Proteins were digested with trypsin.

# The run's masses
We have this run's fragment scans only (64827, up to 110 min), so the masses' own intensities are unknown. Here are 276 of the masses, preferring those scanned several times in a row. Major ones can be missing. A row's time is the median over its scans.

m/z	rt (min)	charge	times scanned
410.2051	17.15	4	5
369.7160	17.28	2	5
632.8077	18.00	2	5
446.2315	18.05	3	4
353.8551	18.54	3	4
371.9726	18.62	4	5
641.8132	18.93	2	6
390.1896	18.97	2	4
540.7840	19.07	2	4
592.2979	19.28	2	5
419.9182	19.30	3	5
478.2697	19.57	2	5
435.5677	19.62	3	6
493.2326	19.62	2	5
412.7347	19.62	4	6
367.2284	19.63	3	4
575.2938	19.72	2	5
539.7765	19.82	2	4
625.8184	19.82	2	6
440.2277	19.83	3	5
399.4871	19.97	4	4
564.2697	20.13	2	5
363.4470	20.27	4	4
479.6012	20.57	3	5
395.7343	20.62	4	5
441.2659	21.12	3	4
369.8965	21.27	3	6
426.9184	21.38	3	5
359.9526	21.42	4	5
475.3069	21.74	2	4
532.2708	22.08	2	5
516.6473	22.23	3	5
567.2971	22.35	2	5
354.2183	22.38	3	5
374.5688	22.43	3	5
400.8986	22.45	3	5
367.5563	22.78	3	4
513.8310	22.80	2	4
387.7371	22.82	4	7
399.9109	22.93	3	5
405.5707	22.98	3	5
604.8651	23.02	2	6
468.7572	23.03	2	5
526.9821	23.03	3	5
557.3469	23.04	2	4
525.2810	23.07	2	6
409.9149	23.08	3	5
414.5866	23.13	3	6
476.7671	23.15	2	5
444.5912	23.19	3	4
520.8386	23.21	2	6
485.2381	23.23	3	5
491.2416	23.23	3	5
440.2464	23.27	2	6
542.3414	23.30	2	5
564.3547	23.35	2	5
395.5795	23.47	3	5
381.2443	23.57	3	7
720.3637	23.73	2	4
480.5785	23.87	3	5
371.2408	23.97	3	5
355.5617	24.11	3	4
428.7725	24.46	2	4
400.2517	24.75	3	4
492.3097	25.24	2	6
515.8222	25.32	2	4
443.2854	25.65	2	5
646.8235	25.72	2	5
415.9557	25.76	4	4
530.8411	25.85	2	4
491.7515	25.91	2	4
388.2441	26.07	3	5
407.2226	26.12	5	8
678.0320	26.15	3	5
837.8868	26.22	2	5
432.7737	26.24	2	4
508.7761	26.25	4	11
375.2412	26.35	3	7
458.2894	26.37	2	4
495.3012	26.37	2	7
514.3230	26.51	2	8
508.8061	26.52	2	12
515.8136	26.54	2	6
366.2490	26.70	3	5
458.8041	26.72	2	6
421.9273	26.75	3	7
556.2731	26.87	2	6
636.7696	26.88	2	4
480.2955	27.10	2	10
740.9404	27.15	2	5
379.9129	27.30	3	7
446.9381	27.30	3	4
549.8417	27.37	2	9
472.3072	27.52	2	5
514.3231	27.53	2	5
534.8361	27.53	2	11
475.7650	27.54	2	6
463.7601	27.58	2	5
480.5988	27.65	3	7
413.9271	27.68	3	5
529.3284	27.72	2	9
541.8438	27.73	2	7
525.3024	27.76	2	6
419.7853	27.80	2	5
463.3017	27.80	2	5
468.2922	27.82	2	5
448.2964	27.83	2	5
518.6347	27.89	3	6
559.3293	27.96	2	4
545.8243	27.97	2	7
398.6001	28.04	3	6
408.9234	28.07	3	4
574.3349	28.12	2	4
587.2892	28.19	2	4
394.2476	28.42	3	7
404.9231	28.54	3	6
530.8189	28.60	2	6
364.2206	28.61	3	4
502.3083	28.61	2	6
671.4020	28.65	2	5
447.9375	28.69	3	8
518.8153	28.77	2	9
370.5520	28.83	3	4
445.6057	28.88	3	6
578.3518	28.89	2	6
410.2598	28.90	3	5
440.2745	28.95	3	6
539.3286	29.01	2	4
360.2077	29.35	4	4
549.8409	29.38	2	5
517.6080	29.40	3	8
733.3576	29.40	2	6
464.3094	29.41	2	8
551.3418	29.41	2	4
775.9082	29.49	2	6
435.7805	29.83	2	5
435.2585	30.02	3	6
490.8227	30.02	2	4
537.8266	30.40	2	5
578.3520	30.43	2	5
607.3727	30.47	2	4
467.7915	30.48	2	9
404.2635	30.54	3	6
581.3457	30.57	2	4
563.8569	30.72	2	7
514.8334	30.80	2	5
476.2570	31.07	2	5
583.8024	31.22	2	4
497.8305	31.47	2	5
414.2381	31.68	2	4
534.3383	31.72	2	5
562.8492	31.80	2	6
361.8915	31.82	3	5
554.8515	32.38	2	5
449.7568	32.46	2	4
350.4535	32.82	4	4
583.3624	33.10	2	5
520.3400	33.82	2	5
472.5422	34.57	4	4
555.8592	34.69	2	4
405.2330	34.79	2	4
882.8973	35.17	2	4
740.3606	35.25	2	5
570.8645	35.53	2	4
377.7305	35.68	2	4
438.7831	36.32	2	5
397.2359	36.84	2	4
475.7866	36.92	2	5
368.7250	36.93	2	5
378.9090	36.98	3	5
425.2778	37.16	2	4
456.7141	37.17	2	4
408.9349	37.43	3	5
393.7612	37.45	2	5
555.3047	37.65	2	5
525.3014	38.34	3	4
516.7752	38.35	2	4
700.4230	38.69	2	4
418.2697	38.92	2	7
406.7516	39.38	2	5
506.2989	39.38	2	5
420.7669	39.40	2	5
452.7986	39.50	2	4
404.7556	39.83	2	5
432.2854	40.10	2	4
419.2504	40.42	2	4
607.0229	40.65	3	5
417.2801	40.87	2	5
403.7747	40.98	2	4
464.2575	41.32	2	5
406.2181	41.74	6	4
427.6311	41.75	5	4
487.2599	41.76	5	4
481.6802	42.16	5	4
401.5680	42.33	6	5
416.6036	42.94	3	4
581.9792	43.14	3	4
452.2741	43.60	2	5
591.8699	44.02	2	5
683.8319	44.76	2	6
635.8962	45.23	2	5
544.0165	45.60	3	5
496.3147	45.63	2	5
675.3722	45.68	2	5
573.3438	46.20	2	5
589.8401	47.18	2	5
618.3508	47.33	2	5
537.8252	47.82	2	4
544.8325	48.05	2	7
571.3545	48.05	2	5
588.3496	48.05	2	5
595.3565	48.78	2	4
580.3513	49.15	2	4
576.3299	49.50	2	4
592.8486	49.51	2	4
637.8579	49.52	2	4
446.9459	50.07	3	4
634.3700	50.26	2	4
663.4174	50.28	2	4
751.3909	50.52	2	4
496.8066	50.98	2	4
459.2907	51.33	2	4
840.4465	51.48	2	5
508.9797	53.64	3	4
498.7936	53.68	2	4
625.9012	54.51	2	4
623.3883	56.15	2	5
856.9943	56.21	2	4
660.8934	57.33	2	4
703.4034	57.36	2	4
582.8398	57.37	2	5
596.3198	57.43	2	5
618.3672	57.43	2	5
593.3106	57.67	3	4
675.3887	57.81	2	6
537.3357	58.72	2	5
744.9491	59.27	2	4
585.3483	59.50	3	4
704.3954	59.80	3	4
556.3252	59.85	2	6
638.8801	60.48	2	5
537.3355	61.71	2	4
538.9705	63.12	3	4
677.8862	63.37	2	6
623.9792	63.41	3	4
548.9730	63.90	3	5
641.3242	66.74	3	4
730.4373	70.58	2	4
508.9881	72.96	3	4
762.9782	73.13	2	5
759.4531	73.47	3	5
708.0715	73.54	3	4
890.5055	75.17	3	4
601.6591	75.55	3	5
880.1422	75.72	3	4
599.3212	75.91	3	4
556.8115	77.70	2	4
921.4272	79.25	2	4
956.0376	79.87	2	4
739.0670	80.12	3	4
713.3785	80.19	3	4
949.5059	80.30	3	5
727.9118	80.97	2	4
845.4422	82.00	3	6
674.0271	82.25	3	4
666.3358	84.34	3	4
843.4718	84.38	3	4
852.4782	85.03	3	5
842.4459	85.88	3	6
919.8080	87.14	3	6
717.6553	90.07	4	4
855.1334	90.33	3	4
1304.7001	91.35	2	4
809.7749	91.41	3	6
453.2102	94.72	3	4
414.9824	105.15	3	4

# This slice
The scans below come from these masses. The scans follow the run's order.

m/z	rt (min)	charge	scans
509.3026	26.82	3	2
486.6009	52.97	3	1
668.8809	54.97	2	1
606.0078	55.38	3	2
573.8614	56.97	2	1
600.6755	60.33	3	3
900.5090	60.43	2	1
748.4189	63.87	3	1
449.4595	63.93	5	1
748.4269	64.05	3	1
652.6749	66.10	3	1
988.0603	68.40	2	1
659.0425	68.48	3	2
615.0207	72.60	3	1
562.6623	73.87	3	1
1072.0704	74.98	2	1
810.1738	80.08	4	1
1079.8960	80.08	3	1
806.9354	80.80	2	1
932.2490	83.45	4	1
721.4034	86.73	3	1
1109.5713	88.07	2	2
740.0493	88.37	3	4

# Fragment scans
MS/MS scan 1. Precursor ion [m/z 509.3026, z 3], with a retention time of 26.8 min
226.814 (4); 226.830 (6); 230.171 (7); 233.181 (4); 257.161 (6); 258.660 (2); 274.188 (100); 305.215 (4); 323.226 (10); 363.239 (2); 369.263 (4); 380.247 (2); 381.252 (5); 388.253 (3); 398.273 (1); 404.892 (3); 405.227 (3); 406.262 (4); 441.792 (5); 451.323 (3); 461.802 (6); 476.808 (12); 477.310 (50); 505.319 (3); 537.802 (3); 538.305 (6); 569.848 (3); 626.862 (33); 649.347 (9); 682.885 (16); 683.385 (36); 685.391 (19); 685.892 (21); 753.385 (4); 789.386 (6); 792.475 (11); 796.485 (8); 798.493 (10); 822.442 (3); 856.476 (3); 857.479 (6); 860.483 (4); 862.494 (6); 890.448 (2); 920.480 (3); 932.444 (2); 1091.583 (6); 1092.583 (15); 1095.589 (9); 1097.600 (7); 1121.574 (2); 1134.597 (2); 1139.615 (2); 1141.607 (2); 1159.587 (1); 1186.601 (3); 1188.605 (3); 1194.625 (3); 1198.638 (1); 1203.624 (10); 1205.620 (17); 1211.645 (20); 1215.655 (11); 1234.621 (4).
Rank 1: [TMTpro]-K[TMTpro]GQSQDVR 0.85
Interpreted peaks: 257.161 y2-NH3, 274.188 y2, 305.215 tag ion, 369.263 b1²⁺, 461.802 b3²⁺, 505.319 b4²⁺, 626.862 b6²⁺, 789.386 y7

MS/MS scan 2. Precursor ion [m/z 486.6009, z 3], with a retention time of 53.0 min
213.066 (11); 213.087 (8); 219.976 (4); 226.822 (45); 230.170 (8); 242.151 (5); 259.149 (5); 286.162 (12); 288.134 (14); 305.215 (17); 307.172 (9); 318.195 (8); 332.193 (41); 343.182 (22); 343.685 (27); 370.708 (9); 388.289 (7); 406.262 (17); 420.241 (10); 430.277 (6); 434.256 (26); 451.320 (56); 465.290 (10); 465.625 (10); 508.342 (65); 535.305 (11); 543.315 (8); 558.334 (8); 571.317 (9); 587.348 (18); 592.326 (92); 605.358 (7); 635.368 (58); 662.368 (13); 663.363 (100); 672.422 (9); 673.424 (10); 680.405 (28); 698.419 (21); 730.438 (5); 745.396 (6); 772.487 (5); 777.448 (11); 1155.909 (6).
Rank 1: no confident match

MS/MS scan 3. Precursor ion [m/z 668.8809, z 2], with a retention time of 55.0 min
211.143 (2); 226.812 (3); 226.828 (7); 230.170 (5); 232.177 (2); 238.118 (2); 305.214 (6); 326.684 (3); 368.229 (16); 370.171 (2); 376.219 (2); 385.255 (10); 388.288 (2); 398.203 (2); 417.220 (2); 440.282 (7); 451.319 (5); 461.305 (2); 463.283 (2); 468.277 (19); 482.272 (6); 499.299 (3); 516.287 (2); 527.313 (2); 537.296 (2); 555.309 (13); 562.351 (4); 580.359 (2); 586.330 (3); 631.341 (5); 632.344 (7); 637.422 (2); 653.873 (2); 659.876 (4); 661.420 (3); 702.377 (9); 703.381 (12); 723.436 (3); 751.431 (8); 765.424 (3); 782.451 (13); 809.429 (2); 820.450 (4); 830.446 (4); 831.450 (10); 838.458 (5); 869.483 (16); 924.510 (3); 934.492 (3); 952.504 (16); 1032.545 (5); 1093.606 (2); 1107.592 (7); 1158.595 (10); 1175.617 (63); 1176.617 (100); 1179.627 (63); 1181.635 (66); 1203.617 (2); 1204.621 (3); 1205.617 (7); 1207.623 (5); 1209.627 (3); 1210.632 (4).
Rank 1: [TMTpro]-YSPVSNPLR 0.99
Interpreted peaks: 305.214 tag ion, 368.229 y3-NH3, 385.255 y3, 398.203 int PVSN, 440.282 a1, 468.277 b1, 482.272 y4-NH3, 499.299 y4, 527.313 a2, 537.296 b2-H2O, 555.309 b2, 586.330 y5, 659.876 precursor-H2O²⁺, 723.436 a4, 751.431 b4, 765.424 y7-NH3, 782.451 y7, 820.450 b5-H2O, 838.458 b5, 869.483 y8, 924.510 a6, 934.492 b6-H2O, 952.504 b6
Probable second peptide in the scan: [TMTpro]-YYAPGTNVGGTVVGGQR/3 at m/z 667.36, with 417.220 y4, 516.287 y5, 631.341 b2, 702.377 b3, 830.446 y9

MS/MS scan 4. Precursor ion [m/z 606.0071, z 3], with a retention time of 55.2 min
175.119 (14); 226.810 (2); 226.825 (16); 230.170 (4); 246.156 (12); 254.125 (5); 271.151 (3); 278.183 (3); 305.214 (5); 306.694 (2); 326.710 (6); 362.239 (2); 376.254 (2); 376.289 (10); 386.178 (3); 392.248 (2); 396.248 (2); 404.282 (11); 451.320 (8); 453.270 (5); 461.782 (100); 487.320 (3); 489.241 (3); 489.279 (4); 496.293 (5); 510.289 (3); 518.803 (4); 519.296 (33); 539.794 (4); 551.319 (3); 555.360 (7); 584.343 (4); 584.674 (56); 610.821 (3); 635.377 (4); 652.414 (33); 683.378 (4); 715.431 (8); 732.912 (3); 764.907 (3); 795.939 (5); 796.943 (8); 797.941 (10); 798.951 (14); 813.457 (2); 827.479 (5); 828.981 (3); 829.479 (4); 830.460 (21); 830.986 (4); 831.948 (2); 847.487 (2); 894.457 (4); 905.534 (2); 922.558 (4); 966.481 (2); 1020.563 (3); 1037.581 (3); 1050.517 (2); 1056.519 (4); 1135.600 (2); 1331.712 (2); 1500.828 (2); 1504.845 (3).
Rank 1: [TMTpro]-VM[Oxidation]IDN[Deamidated]NRPPAVLR 0.99
Interpreted peaks: 175.119 y1, 271.151 int NR, 278.183 y5²⁺, 305.214 tag ion, 326.710 y6²⁺, 376.289 a1, 386.178 int N[Deamidated]NR, 396.248 y7-NH3²⁺, 404.282 b1, 453.270 y8-NH3²⁺, 461.782 y8²⁺, 487.320 b2-CH4SO, 519.296 y9²⁺, 551.319 b2, 555.360 y5, 584.674 precursor-CH4SO³⁺, 652.414 y6, 715.431 b4-CH4SO, 764.907 b11²⁺, 830.460 b5-CH4SO, 894.457 b5, 905.534 y8-NH3, 922.558 y8, 1020.563 y9-NH3, 1037.581 y9

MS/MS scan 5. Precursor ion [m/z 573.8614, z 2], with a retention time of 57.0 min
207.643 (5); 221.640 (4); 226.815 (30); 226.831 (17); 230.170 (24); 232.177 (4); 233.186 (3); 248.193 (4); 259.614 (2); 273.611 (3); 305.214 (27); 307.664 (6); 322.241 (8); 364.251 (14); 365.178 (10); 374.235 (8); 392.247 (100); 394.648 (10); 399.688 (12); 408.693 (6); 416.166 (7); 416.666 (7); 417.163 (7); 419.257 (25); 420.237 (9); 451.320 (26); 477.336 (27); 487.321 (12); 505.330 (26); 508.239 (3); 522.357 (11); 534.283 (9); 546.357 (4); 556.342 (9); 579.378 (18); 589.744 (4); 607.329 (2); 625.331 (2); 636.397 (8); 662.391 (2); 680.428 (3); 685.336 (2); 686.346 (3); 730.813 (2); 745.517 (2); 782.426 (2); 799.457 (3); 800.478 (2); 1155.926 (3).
Rank 1: not identified

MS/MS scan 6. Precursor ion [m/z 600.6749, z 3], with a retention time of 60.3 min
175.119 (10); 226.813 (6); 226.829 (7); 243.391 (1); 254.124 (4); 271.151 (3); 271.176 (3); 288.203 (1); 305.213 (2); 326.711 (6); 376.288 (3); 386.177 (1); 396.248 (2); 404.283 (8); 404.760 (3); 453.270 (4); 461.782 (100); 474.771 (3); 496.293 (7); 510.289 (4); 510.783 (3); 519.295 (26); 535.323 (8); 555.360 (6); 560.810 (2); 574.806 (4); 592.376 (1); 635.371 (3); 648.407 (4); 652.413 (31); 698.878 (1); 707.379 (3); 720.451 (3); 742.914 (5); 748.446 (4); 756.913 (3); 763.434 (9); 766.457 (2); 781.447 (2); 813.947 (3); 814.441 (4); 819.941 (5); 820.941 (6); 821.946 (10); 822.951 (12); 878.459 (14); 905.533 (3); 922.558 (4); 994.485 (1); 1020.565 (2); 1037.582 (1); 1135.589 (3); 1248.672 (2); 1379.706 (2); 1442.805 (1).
Against scan 4, this peptide measures about 16.00 Da lighter. Recurring here: that scan's y1, y5, y6, y6²⁺, y8, y8²⁺, y9 and y9²⁺. Moved by the same mass, divided by the ion's charge: scan 4's b2 to 535.323, b5 to 878.459, b11²⁺ to 756.913.
Rank 1: [TMTpro]-VMIDN[Deamidated]NRPPAVLR 0.99
Interpreted peaks: 175.119 y1, 271.151 int NR, 271.176 y2-NH3, 288.203 y2, 305.213 tag ion, 326.711 y6²⁺, 376.288 a1, 386.177 int N[Deamidated]NR, 396.248 y7-NH3²⁺, 404.283 b1, 404.760 y7²⁺, 453.270 y8-NH3²⁺, 461.782 y8²⁺, 510.783 y9-NH3²⁺, 519.295 y9²⁺, 535.323 b2, 555.360 y5, 574.806 b7²⁺, 648.407 b3, 652.413 y6, 698.878 y12²⁺, 707.379 b10²⁺, 756.913 b11²⁺, 763.434 b4, 878.459 b5, 905.533 y8-NH3, 922.558 y8, 1020.565 y9-NH3, 1037.582 y9, 1135.589 y10-NH3, 1248.672 y11-NH3, 1379.706 y12-NH3

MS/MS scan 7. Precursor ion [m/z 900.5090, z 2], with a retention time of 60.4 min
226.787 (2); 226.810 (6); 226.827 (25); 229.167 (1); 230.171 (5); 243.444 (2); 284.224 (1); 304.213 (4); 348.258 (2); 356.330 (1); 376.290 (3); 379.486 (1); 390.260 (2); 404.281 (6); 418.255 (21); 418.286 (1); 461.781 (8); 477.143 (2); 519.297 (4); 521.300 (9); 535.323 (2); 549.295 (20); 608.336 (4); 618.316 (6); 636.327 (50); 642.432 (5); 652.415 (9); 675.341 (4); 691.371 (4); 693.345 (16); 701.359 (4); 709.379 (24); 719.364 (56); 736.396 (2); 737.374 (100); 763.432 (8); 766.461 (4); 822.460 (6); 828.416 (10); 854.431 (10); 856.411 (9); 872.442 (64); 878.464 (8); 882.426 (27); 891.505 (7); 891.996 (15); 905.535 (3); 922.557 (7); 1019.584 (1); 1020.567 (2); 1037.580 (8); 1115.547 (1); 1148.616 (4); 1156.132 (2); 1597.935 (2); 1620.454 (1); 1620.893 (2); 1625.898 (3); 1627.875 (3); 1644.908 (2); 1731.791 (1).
Same neutral mass as scan 6, in a different charge state and at about the same time. Shared peaks include that scan's b2, b4, b5, y6, y8, y8²⁺, y9 and y9²⁺.
Rank 1: [TMTpro]-VMIDN[Deamidated]NRPPAVLR 0.75
Interpreted peaks: 376.290 a1, 404.281 b1, 461.781 y8²⁺, 519.297 y9²⁺, 535.323 b2, 652.415 y6, 763.432 b4, 878.464 b5, 891.505 precursor-H2O²⁺, 891.996 precursor-NH3²⁺, 905.535 y8-NH3, 922.557 y8, 1020.567 y9-NH3, 1037.580 y9, 1148.616 b7, 1625.898 b12

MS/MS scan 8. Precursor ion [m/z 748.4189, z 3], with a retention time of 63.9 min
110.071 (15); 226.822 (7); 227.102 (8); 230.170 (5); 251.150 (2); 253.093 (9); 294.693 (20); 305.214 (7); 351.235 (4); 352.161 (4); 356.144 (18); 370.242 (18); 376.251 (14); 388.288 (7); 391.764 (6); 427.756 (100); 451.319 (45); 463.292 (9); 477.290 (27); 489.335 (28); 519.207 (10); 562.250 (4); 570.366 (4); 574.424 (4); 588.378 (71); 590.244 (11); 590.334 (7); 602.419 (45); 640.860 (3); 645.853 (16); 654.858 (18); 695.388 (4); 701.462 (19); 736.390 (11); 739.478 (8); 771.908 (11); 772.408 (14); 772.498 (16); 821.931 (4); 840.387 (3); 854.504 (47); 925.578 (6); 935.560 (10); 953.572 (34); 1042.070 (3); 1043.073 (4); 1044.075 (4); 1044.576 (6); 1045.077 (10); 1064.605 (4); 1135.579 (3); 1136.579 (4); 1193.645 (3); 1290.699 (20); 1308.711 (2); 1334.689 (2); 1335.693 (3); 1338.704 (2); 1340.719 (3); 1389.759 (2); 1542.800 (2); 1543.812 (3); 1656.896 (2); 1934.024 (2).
Rank 1: [TMTpro]-ALIHDVPEEYAIHK[TMTpro] 0.90
Interpreted peaks: 110.071 imm H, 227.102 int PE, 251.150 int IH, 253.093 int HD, 294.693 y2²⁺, 305.214 tag ion, 351.235 y3²⁺, 352.161 int HDV, 356.144 int PEE, 370.242 b4²⁺, 376.251 b1, 427.756 b5²⁺, 451.319 y1, 477.290 b6²⁺, 489.335 b2, 519.207 int PEEY, 570.366 y2-H2O, 574.424 a3, 588.378 y2, 590.244 int PEEYA, 590.334 b8²⁺, 602.419 b3, 645.853 y8²⁺, 654.858 b9²⁺, 695.388 y9²⁺, 701.462 y3, 736.390 b10²⁺, 739.478 b4, 771.908 b11²⁺, 772.408 b11²⁺ 13C, 772.498 y4, 854.504 b5, 925.578 a6, 935.560 y5, 953.572 b6, 1064.605 y6, 1193.645 y7, 1290.699 y8, 1308.711 b9, 1389.759 y9, 1542.800 b11, 1543.812 b11 13C

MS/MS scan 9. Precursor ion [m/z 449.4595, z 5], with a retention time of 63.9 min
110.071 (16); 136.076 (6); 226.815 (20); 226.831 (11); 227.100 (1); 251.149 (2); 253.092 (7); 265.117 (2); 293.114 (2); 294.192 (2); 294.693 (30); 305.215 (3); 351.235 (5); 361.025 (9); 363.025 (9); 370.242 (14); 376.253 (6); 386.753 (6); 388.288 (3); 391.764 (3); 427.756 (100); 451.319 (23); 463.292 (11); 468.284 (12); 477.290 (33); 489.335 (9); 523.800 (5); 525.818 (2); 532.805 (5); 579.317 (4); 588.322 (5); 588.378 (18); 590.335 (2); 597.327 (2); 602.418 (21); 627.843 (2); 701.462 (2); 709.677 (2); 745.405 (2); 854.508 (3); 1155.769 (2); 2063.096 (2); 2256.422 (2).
Same neutral mass as scan 8, in a different charge state and at about the same time. Recurring here: scan 8's b5²⁺, b6²⁺, b8²⁺, y1, y2, y2²⁺, y3 and y3²⁺.
Rank 1: [TMTpro]-ALIHDVPEEYAIHK[TMTpro] 0.99
Interpreted peaks: 110.071 imm H, 136.076 imm Y, 227.100 int PE, 251.149 int IH, 253.092 int HD, 265.117 int EY-CO, 293.114 int EY, 294.693 y2²⁺, 305.215 tag ion, 351.235 y3²⁺, 370.242 b4²⁺, 376.253 b1, 386.753 y4²⁺, 427.756 b5²⁺, 451.319 y1, 468.284 y5²⁺, 477.290 b6²⁺, 489.335 b2, 523.800 y6-H2O²⁺, 525.818 b7²⁺, 532.805 y6²⁺, 588.322 y7-H2O²⁺, 588.378 y2, 590.335 b8²⁺, 597.327 y7²⁺, 602.418 b3, 701.462 y3, 854.508 b5

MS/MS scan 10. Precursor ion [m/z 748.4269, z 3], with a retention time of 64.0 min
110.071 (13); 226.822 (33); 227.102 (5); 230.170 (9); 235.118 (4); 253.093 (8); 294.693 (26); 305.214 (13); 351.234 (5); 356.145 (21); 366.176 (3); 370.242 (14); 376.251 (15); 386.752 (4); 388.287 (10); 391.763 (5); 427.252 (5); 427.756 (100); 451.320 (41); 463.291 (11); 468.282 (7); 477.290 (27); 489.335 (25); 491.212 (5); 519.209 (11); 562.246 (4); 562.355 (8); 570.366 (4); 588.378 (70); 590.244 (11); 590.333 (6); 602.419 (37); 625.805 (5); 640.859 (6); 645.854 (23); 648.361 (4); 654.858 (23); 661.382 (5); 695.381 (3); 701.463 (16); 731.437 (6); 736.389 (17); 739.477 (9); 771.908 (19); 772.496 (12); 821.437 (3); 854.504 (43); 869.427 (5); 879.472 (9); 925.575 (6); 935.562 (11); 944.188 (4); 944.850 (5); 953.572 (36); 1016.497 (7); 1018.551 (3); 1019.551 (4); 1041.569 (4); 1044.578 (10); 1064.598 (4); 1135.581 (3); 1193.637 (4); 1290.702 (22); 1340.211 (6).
The same neutral mass as scan 9, in a different charge state and at about the same time. The peaks in common include scan 9's b8²⁺, y1, y2, y2²⁺, y3, y3²⁺, y4²⁺ and y5²⁺.
Rank 1: [TMTpro]-ALIHDVPEEYAIHK[TMTpro] 0.99
Interpreted peaks: 110.071 imm H, 227.102 int PE, 253.093 int HD, 294.693 y2²⁺, 305.214 tag ion, 351.234 y3²⁺, 356.145 int PEE, 366.176 int IHD, 370.242 b4²⁺, 376.251 b1, 386.752 y4²⁺, 427.756 b5²⁺, 451.320 y1, 468.282 y5²⁺, 477.290 b6²⁺, 489.335 b2, 519.209 int PEEY, 570.366 y2-H2O, 588.378 y2, 590.244 int PEEYA, 590.333 b8²⁺, 602.419 b3, 645.854 y8²⁺, 654.858 b9²⁺, 695.381 y9²⁺, 701.463 y3, 736.389 b10²⁺, 739.477 b4, 771.908 b11²⁺, 772.496 y4, 821.437 y11²⁺, 854.504 b5, 925.575 a6, 935.562 y5, 953.572 b6, 1064.598 y6, 1193.637 y7, 1290.702 y8

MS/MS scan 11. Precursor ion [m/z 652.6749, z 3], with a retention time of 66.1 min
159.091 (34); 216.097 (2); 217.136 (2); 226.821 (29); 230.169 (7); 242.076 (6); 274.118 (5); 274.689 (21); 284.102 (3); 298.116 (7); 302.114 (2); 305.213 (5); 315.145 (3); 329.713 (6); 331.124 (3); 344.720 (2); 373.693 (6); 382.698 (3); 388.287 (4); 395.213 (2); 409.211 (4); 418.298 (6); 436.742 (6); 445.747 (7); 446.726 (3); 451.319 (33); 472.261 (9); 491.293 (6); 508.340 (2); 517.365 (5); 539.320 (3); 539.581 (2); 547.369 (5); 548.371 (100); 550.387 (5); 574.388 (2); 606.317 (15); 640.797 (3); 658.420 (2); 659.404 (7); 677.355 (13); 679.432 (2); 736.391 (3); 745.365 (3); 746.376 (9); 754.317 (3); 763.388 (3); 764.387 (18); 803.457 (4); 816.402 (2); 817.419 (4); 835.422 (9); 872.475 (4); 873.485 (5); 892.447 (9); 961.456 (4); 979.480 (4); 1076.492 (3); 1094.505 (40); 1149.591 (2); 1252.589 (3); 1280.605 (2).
Rank 1: [TMTpro]-WDASAGSDWQPK[TMTpro] 0.99
Interpreted peaks: 159.091 imm W, 216.097 int SAG, 274.118 int DW-CO, 274.689 y2²⁺, 302.114 int DW, 305.213 tag ion, 315.145 int WQ, 331.124 int AGSD, 451.319 y1, 491.293 b1, 548.371 y2, 606.317 b2, 658.420 y3-H2O, 659.404 y3-NH3, 677.355 b3, 736.391 a4, 746.376 b4-H2O, 764.387 b4, 817.419 b5-H2O, 835.422 b5, 892.447 b6, 979.480 b7, 1076.492 b8-H2O, 1094.505 b8

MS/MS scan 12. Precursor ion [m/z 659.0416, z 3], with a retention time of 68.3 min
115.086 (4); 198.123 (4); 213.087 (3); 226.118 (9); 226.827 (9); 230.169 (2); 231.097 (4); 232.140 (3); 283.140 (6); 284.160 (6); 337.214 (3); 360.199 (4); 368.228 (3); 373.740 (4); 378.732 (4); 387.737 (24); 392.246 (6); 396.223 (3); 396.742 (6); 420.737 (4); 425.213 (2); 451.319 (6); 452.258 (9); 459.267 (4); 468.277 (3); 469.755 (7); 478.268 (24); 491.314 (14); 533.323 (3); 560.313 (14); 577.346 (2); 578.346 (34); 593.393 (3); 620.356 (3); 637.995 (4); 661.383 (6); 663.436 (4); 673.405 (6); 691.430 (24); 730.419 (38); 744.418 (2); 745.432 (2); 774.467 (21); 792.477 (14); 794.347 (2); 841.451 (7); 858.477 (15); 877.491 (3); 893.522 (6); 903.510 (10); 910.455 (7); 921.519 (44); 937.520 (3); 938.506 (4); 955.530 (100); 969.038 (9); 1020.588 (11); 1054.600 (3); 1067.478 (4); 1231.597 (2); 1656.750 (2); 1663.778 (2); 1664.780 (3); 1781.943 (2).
Rank 1: [TMTpro]-SVSLTEVPQGLTVQGR 0.99
Interpreted peaks: 198.123 int PQ-CO, 213.087 int TE-H2O, 226.118 int PQ, 231.097 int TE, 232.140 y2, 283.140 int PQG, 360.199 y3, 392.246 b1, 396.223 int PQGL, 420.737 y8-H2O²⁺, 459.267 y4, 469.755 y9-NH3²⁺, 478.268 y9²⁺, 491.314 b2, 560.313 y5, 578.346 b3, 663.436 a4, 673.405 y6, 691.430 b4, 730.419 y7, 774.467 b5-H2O, 792.477 b5, 841.451 y8-NH3, 858.477 y8, 893.522 a6, 903.510 b6-H2O, 921.519 b6, 937.520 y9-H2O, 938.506 y9-NH3, 955.530 y9, 1020.588 b7, 1054.600 y10

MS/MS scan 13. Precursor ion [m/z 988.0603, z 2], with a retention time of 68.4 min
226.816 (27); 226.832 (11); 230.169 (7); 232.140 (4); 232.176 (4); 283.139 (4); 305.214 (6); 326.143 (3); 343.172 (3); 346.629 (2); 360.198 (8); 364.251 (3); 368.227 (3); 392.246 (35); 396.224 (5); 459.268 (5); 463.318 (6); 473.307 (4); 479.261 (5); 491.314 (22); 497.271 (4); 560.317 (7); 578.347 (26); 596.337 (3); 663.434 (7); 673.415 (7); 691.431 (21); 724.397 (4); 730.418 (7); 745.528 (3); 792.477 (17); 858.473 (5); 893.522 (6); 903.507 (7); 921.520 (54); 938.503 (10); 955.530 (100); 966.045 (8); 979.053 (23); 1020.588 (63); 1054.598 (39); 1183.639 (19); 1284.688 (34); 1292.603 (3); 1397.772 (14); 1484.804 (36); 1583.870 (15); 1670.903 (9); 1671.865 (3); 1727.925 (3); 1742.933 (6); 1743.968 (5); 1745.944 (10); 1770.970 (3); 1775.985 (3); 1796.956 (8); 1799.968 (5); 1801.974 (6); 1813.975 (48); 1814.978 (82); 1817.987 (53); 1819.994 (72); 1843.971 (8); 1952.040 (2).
Same neutral mass as scan 12, in a different charge state and at about the same time. The peaks in common include that scan's y2, y3, y4, y5, y7, y8, y9 and y10.
Rank 1: [TMTpro]-SVSLTEVPQGLTVQGR 0.99
Interpreted peaks: 232.140 y2, 283.139 int PQG, 305.214 tag ion, 343.172 y3-NH3, 360.198 y3, 364.251 a1, 392.246 b1, 396.224 int PQGL, 459.268 y4, 463.318 a2, 473.307 b2-H2O, 491.314 b2, 497.271 int PQGLT, 560.317 y5, 578.347 b3, 596.337 int PQGLTV, 663.434 a4, 673.415 b4-H2O, 691.431 b4, 730.418 y7, 792.477 b5, 858.473 y8, 893.522 a6, 903.507 b6-H2O, 921.520 b6, 938.503 y9-NH3, 955.530 y9, 979.053 precursor-H2O²⁺, 1020.588 b7, 1054.598 y10, 1183.639 y11, 1284.688 y12, 1397.772 y13, 1484.804 y14, 1583.870 y15, 1743.968 b14

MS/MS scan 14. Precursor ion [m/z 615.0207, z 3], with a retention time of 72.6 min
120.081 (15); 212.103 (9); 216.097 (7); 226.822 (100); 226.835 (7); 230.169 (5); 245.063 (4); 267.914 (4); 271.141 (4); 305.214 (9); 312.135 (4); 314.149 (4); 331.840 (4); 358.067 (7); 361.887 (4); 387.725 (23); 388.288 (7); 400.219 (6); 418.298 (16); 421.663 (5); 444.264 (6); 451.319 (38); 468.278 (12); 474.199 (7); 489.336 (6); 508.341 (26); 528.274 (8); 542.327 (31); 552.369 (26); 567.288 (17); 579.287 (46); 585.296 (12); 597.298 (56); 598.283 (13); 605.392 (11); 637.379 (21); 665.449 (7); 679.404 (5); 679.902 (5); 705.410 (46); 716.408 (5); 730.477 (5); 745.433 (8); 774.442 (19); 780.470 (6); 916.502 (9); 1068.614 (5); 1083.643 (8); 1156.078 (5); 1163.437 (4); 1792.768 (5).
Rank 1: [TMTpro]-LATDPNFDLTK[TMTpro] 0.99
Interpreted peaks: 120.081 imm F, 305.214 tag ion, 418.298 b1, 451.319 y1, 474.199 int DPNF, 489.336 b2, 552.369 y2, 665.449 y3, 705.410 b4, 780.470 y4, 916.502 b6

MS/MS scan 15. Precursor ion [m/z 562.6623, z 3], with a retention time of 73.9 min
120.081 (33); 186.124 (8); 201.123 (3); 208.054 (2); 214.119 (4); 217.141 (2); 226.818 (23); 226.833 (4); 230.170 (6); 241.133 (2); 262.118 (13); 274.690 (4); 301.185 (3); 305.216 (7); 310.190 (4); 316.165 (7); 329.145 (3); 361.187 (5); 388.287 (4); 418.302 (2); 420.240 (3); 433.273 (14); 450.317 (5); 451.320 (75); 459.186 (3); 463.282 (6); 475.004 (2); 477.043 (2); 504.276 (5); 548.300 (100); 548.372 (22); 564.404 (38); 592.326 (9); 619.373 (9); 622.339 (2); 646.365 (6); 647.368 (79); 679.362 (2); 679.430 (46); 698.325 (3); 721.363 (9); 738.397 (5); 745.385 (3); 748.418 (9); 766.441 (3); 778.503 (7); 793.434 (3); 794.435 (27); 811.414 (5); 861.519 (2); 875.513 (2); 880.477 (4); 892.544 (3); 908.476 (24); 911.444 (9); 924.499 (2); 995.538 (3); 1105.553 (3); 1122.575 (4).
Rank 1: [TMTpro]-QDVFNVDLK[TMTpro] 0.99
Interpreted peaks: 120.081 imm F, 186.124 int NV-CO, 214.119 int NV, 262.118 int FN, 305.216 tag ion, 329.145 int NVD, 361.187 int VFN, 433.273 b1, 451.320 y1, 548.300 b2, 564.404 y2, 619.373 a3, 647.368 b3, 679.430 y3, 766.441 a4, 778.503 y4, 794.435 b4, 875.513 y5-NH3, 892.544 y5, 908.476 b5, 1105.553 b7-NH3, 1122.575 b7

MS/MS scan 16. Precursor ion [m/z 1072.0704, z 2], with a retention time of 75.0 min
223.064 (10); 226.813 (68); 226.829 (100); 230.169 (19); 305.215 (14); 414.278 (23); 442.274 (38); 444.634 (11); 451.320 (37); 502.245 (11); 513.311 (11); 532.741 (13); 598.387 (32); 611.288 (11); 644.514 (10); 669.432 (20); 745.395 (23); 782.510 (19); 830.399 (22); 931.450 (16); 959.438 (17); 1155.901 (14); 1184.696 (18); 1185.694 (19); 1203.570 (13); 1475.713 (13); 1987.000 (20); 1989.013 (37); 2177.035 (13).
Rank 1: [TMTpro]-HASDDEPFSALAFK[TMTpro] 0.99
Interpreted peaks: 305.215 tag ion, 414.278 a1, 442.274 b1, 451.320 y1, 513.311 b2, 598.387 y2, 669.432 y3, 782.510 y4, 830.399 b5, 931.450 a6, 959.438 b6, 1184.696 y8, 1185.694 y8 13C, 1203.570 b8

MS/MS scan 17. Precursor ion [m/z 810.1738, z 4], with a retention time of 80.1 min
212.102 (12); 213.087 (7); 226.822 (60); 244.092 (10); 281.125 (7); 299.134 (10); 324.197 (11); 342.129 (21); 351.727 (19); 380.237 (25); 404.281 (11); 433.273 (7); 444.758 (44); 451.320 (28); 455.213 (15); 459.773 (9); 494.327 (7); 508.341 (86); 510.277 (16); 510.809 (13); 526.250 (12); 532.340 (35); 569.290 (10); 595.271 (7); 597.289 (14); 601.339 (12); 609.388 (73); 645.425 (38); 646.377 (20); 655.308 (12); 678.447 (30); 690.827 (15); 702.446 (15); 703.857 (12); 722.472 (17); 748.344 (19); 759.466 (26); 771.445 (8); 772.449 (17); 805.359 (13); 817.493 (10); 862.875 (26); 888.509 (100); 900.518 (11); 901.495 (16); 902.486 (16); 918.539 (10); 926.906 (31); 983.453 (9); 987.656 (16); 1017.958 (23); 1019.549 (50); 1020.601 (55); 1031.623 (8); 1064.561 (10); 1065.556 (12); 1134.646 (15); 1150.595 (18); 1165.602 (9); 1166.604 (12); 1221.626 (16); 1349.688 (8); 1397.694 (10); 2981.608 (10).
Rank 1: [TMTpro]-AGVLGGEMMAQGTPDELAANPNSLTGK[TMTpro] 0.99
Interpreted peaks: 212.102 int NP, 213.087 int PD, 244.092 int GGE, 281.125 int PNS-H2O, 299.134 int PNS, 342.129 int PDE, 433.273 b2, 451.320 y1, 455.213 int PDEL, 508.341 y2, 510.809 y7²⁺, 526.250 int PDELA, 532.340 b3, 597.289 int PDELAA, 609.388 y3, 645.425 b4, 702.446 b5, 722.472 y4, 759.466 b6, 888.509 b7, 1019.549 b8, 1020.601 y7, 1134.646 y8, 1150.595 b9, 1221.626 b10, 1349.688 b11

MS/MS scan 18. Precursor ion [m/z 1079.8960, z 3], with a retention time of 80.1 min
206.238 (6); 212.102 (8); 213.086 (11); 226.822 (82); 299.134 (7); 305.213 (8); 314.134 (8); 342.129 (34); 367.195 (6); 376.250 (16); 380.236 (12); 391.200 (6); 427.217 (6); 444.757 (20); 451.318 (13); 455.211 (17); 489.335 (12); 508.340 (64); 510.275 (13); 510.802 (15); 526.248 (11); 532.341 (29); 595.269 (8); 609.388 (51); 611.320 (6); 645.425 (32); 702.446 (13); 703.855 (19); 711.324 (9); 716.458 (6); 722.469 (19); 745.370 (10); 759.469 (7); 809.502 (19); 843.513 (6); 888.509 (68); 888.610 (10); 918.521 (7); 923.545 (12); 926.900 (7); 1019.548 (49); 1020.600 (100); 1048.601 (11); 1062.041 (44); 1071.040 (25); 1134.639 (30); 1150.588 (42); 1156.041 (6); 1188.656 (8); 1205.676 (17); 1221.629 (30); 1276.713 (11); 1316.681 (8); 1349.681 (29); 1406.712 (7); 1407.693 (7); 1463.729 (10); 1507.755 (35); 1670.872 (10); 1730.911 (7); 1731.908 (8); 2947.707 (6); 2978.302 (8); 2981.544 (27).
Same neutral mass as scan 17, in a different charge state and at about the same time. Recurring here: scan 17's b11, y1, y2, y3, y4, y7, y7²⁺ and y8.
Rank 1: [TMTpro]-AGVLGGEMMAQGTPDELAANPNSLTGK[TMTpro] 0.99
Interpreted peaks: 212.102 int NP, 213.086 int PD, 299.134 int PNS, 305.213 tag ion, 314.134 int TPD, 342.129 int PDE, 376.250 b1, 451.318 y1, 455.211 int PDEL, 508.340 y2, 510.802 y7²⁺, 526.248 int PDELA, 532.341 b3, 609.388 y3, 645.425 b4, 702.446 b5, 722.469 y4, 759.469 b6, 809.502 y5, 888.509 b7, 923.545 y6, 1019.548 b8, 1020.600 y7, 1134.639 y8, 1150.588 b9, 1188.656 y9-NH3, 1205.676 y9, 1221.629 b10, 1276.713 y10, 1349.681 b11, 1406.712 b12, 1507.755 b13, 1730.911 y14, 1731.908 y14 13C

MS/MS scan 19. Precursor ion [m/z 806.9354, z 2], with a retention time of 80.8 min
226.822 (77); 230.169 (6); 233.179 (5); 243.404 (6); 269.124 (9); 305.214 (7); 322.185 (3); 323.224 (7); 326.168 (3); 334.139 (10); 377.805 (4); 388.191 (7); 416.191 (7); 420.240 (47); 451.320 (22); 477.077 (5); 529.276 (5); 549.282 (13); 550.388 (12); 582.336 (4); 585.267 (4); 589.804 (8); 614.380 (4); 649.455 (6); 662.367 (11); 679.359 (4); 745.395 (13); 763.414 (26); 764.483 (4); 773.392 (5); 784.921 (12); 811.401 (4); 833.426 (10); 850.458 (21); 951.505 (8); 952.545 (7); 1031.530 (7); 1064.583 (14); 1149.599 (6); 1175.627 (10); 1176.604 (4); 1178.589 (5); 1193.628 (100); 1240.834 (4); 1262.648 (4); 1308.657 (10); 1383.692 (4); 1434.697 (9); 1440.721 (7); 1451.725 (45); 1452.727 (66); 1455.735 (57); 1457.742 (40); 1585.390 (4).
Rank 1: [TMTpro]-N[Deamidated]EITPGNFIFR 0.99
Interpreted peaks: 269.124 int PGN, 305.214 tag ion, 322.185 y2, 416.191 int PGNF, 420.240 b1, 529.276 int PGNFI, 549.282 b2, 582.336 y4, 662.367 b3, 679.359 y5-NH3, 745.395 b4-H2O, 763.414 b4, 833.426 y7-NH3, 850.458 y7, 951.505 y8, 1031.530 b7, 1064.583 y9, 1175.627 y10-H2O, 1176.604 y10-NH3, 1178.589 b8, 1193.628 y10

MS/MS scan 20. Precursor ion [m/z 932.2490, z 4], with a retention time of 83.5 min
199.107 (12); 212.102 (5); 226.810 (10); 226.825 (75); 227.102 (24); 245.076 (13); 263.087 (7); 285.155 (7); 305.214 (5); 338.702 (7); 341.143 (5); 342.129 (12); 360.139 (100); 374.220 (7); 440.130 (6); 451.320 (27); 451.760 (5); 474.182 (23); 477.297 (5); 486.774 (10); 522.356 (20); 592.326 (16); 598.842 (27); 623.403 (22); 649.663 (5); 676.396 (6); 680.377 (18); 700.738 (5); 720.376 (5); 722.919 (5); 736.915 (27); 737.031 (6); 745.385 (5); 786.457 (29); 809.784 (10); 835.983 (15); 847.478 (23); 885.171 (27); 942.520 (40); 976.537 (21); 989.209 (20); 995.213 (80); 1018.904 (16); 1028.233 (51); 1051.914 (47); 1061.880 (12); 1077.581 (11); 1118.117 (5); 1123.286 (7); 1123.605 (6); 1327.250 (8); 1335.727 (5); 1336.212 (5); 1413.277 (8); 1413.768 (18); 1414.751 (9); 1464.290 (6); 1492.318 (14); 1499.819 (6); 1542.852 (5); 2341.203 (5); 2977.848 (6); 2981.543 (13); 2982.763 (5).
Rank 1: [TMTpro]-TADGK[TMTpro]DYLVVATTRPETLLGDTGVAVNPED 0.99
Interpreted peaks: 199.107 int PE-CO, 212.102 int NP, 227.102 int PE, 245.076 y2-H2O, 263.087 y2, 285.155 int AVN, 305.214 tag ion, 341.143 int NPE, 342.129 y3-H2O, 360.139 y3, 474.182 y4, 477.297 b2, 592.326 b3, 598.842 b6²⁺, 676.396 int ADGK[TMTpro], 680.377 b7²⁺, 700.738 b14³⁺, 736.915 b8²⁺, 786.457 b9²⁺, 809.784 b17³⁺, 835.983 b10²⁺, 847.478 b18³⁺, 885.171 b19³⁺, 942.520 b21³⁺, 995.213 b23³⁺, 1028.233 b24³⁺, 1051.914 b25³⁺, 1327.250 b19²⁺, 1413.277 b21²⁺, 1413.768 b21²⁺ 13C, 1492.318 b23²⁺

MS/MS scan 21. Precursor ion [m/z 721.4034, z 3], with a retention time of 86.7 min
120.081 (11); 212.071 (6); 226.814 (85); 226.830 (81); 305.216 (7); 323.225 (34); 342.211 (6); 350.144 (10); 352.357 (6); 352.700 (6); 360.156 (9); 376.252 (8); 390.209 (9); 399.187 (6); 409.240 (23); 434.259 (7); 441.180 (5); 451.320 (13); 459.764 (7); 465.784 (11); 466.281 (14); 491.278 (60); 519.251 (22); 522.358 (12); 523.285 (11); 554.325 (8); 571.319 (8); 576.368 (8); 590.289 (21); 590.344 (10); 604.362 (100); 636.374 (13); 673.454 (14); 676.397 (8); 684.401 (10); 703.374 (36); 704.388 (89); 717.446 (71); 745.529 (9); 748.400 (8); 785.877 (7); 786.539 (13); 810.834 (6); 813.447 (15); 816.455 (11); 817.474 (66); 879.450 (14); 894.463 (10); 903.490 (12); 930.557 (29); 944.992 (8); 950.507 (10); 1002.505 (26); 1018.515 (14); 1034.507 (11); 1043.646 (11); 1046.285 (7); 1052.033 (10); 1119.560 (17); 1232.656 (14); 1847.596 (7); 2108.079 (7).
Rank 1: [TMTpro]-EVGNLLLTDSLLAETNR 0.98
Interpreted peaks: 305.216 tag ion, 390.209 y3, 434.259 b1, 519.251 y4, 590.289 y5, 590.344 b3, 676.397 a4, 703.374 y6, 704.388 b4, 816.455 y7, 817.474 b5, 903.490 y8, 930.557 b6, 1018.515 y9, 1043.646 b7, 1119.560 y10, 1232.656 y11

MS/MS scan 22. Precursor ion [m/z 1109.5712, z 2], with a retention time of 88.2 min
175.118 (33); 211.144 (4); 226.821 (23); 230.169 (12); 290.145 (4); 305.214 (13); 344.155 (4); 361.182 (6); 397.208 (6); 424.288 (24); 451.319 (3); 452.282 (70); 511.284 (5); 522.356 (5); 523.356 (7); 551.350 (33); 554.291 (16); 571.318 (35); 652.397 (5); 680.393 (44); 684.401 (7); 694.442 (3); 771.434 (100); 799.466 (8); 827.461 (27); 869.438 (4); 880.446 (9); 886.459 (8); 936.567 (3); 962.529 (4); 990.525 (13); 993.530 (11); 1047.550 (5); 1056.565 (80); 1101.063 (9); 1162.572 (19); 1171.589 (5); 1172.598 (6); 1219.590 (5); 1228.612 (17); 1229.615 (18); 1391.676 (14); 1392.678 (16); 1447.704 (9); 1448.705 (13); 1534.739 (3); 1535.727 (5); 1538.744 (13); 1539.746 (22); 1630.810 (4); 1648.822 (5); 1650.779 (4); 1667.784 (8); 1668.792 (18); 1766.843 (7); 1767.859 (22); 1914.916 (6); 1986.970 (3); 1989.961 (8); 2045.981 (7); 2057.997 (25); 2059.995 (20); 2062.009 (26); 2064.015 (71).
Rank 1: [TMTpro]-FVEFYGDGLDSLPLADR 0.99
Interpreted peaks: 175.118 y1, 211.144 int LP, 290.145 y2, 305.214 tag ion, 344.155 y3-NH3, 361.182 y3, 397.208 int PLAD, 424.288 a1, 452.282 b1, 523.356 a2, 551.350 b2, 554.291 y5-NH3, 571.318 y5, 652.397 a3, 680.393 b3, 684.401 y6, 771.434 y7, 799.466 a4, 827.461 b4, 869.438 y8-NH3, 886.459 y8, 962.529 a5, 990.525 b5, 1047.550 b6, 1056.565 y10, 1101.063 precursor-NH3²⁺, 1162.572 b7, 1171.589 y11, 1172.598 y11 13C, 1219.590 b8, 1228.612 y12, 1229.615 y12 13C, 1391.676 y13, 1392.678 y13 13C, 1447.704 b10, 1448.705 b10 13C, 1534.739 b11, 1538.744 y14, 1539.746 y14 13C, 1667.784 y15, 1766.843 y16

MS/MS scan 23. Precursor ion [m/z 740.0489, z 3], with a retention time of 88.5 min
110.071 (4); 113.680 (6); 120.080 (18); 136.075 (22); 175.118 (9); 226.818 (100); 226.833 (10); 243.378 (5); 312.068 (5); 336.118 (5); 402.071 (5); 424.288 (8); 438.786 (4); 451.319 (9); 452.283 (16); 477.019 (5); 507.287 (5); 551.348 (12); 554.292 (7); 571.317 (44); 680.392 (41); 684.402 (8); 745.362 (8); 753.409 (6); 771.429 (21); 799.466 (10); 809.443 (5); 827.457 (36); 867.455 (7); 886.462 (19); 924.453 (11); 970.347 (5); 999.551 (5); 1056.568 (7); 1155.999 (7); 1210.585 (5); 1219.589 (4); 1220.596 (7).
Same neutral mass as scan 22, in a different charge state and at about the same time. Shared peaks include that scan's b4, b8, y1, y5, y6, y7, y8 and y10.
Rank 1: [TMTpro]-FVEFYGDGLDSLPLADR 0.99
Interpreted peaks: 120.080 imm F, 136.075 imm Y, 175.118 y1, 336.118 int YGD, 424.288 a1, 452.283 b1, 551.348 b2, 554.292 y5-NH3, 571.317 y5, 680.392 b3, 684.402 y6, 771.429 y7, 799.466 a4, 809.443 b4-H2O, 827.457 b4, 886.462 y8, 999.551 y9, 1056.568 y10, 1210.585 y12-H2O, 1219.589 b8, 1220.596 b8 13C

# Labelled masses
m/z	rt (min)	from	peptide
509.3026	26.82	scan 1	[TMTpro]-K[TMTpro]GQSQDVR
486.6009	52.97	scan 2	unknown
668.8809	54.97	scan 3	[TMTpro]-YSPVSNPLR
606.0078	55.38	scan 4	[TMTpro]-VM[Oxidation]IDN[Deamidated]NRPPAVLR
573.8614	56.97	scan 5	unknown
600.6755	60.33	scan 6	[TMTpro]-VMIDN[Deamidated]NRPPAVLR
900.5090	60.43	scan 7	[TMTpro]-VMIDN[Deamidated]NRPPAVLR (uncertain)
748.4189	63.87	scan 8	[TMTpro]-ALIHDVPEEYAIHK[TMTpro]
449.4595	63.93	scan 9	[TMTpro]-ALIHDVPEEYAIHK[TMTpro]
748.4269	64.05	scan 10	[TMTpro]-ALIHDVPEEYAIHK[TMTpro]
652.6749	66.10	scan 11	[TMTpro]-WDASAGSDWQPK[TMTpro]
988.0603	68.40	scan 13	[TMTpro]-SVSLTEVPQGLTVQGR
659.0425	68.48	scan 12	[TMTpro]-SVSLTEVPQGLTVQGR
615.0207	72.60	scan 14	[TMTpro]-LATDPNFDLTK[TMTpro]
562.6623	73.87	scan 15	[TMTpro]-QDVFNVDLK[TMTpro]
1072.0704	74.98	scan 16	[TMTpro]-HASDDEPFSALAFK[TMTpro]
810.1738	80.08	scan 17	[TMTpro]-AGVLGGEMMAQGTPDELAANPNSLTGK[TMTpro]
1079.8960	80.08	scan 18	[TMTpro]-AGVLGGEMMAQGTPDELAANPNSLTGK[TMTpro]
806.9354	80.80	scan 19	[TMTpro]-N[Deamidated]EITPGNFIFR
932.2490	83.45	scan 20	[TMTpro]-TADGK[TMTpro]DYLVVATTRPETLLGDTGVAVNPED
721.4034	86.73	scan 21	[TMTpro]-EVGNLLLTDSLLAETNR
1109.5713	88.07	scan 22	[TMTpro]-FVEFYGDGLDSLPLADR
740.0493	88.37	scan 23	[TMTpro]-FVEFYGDGLDSLPLADR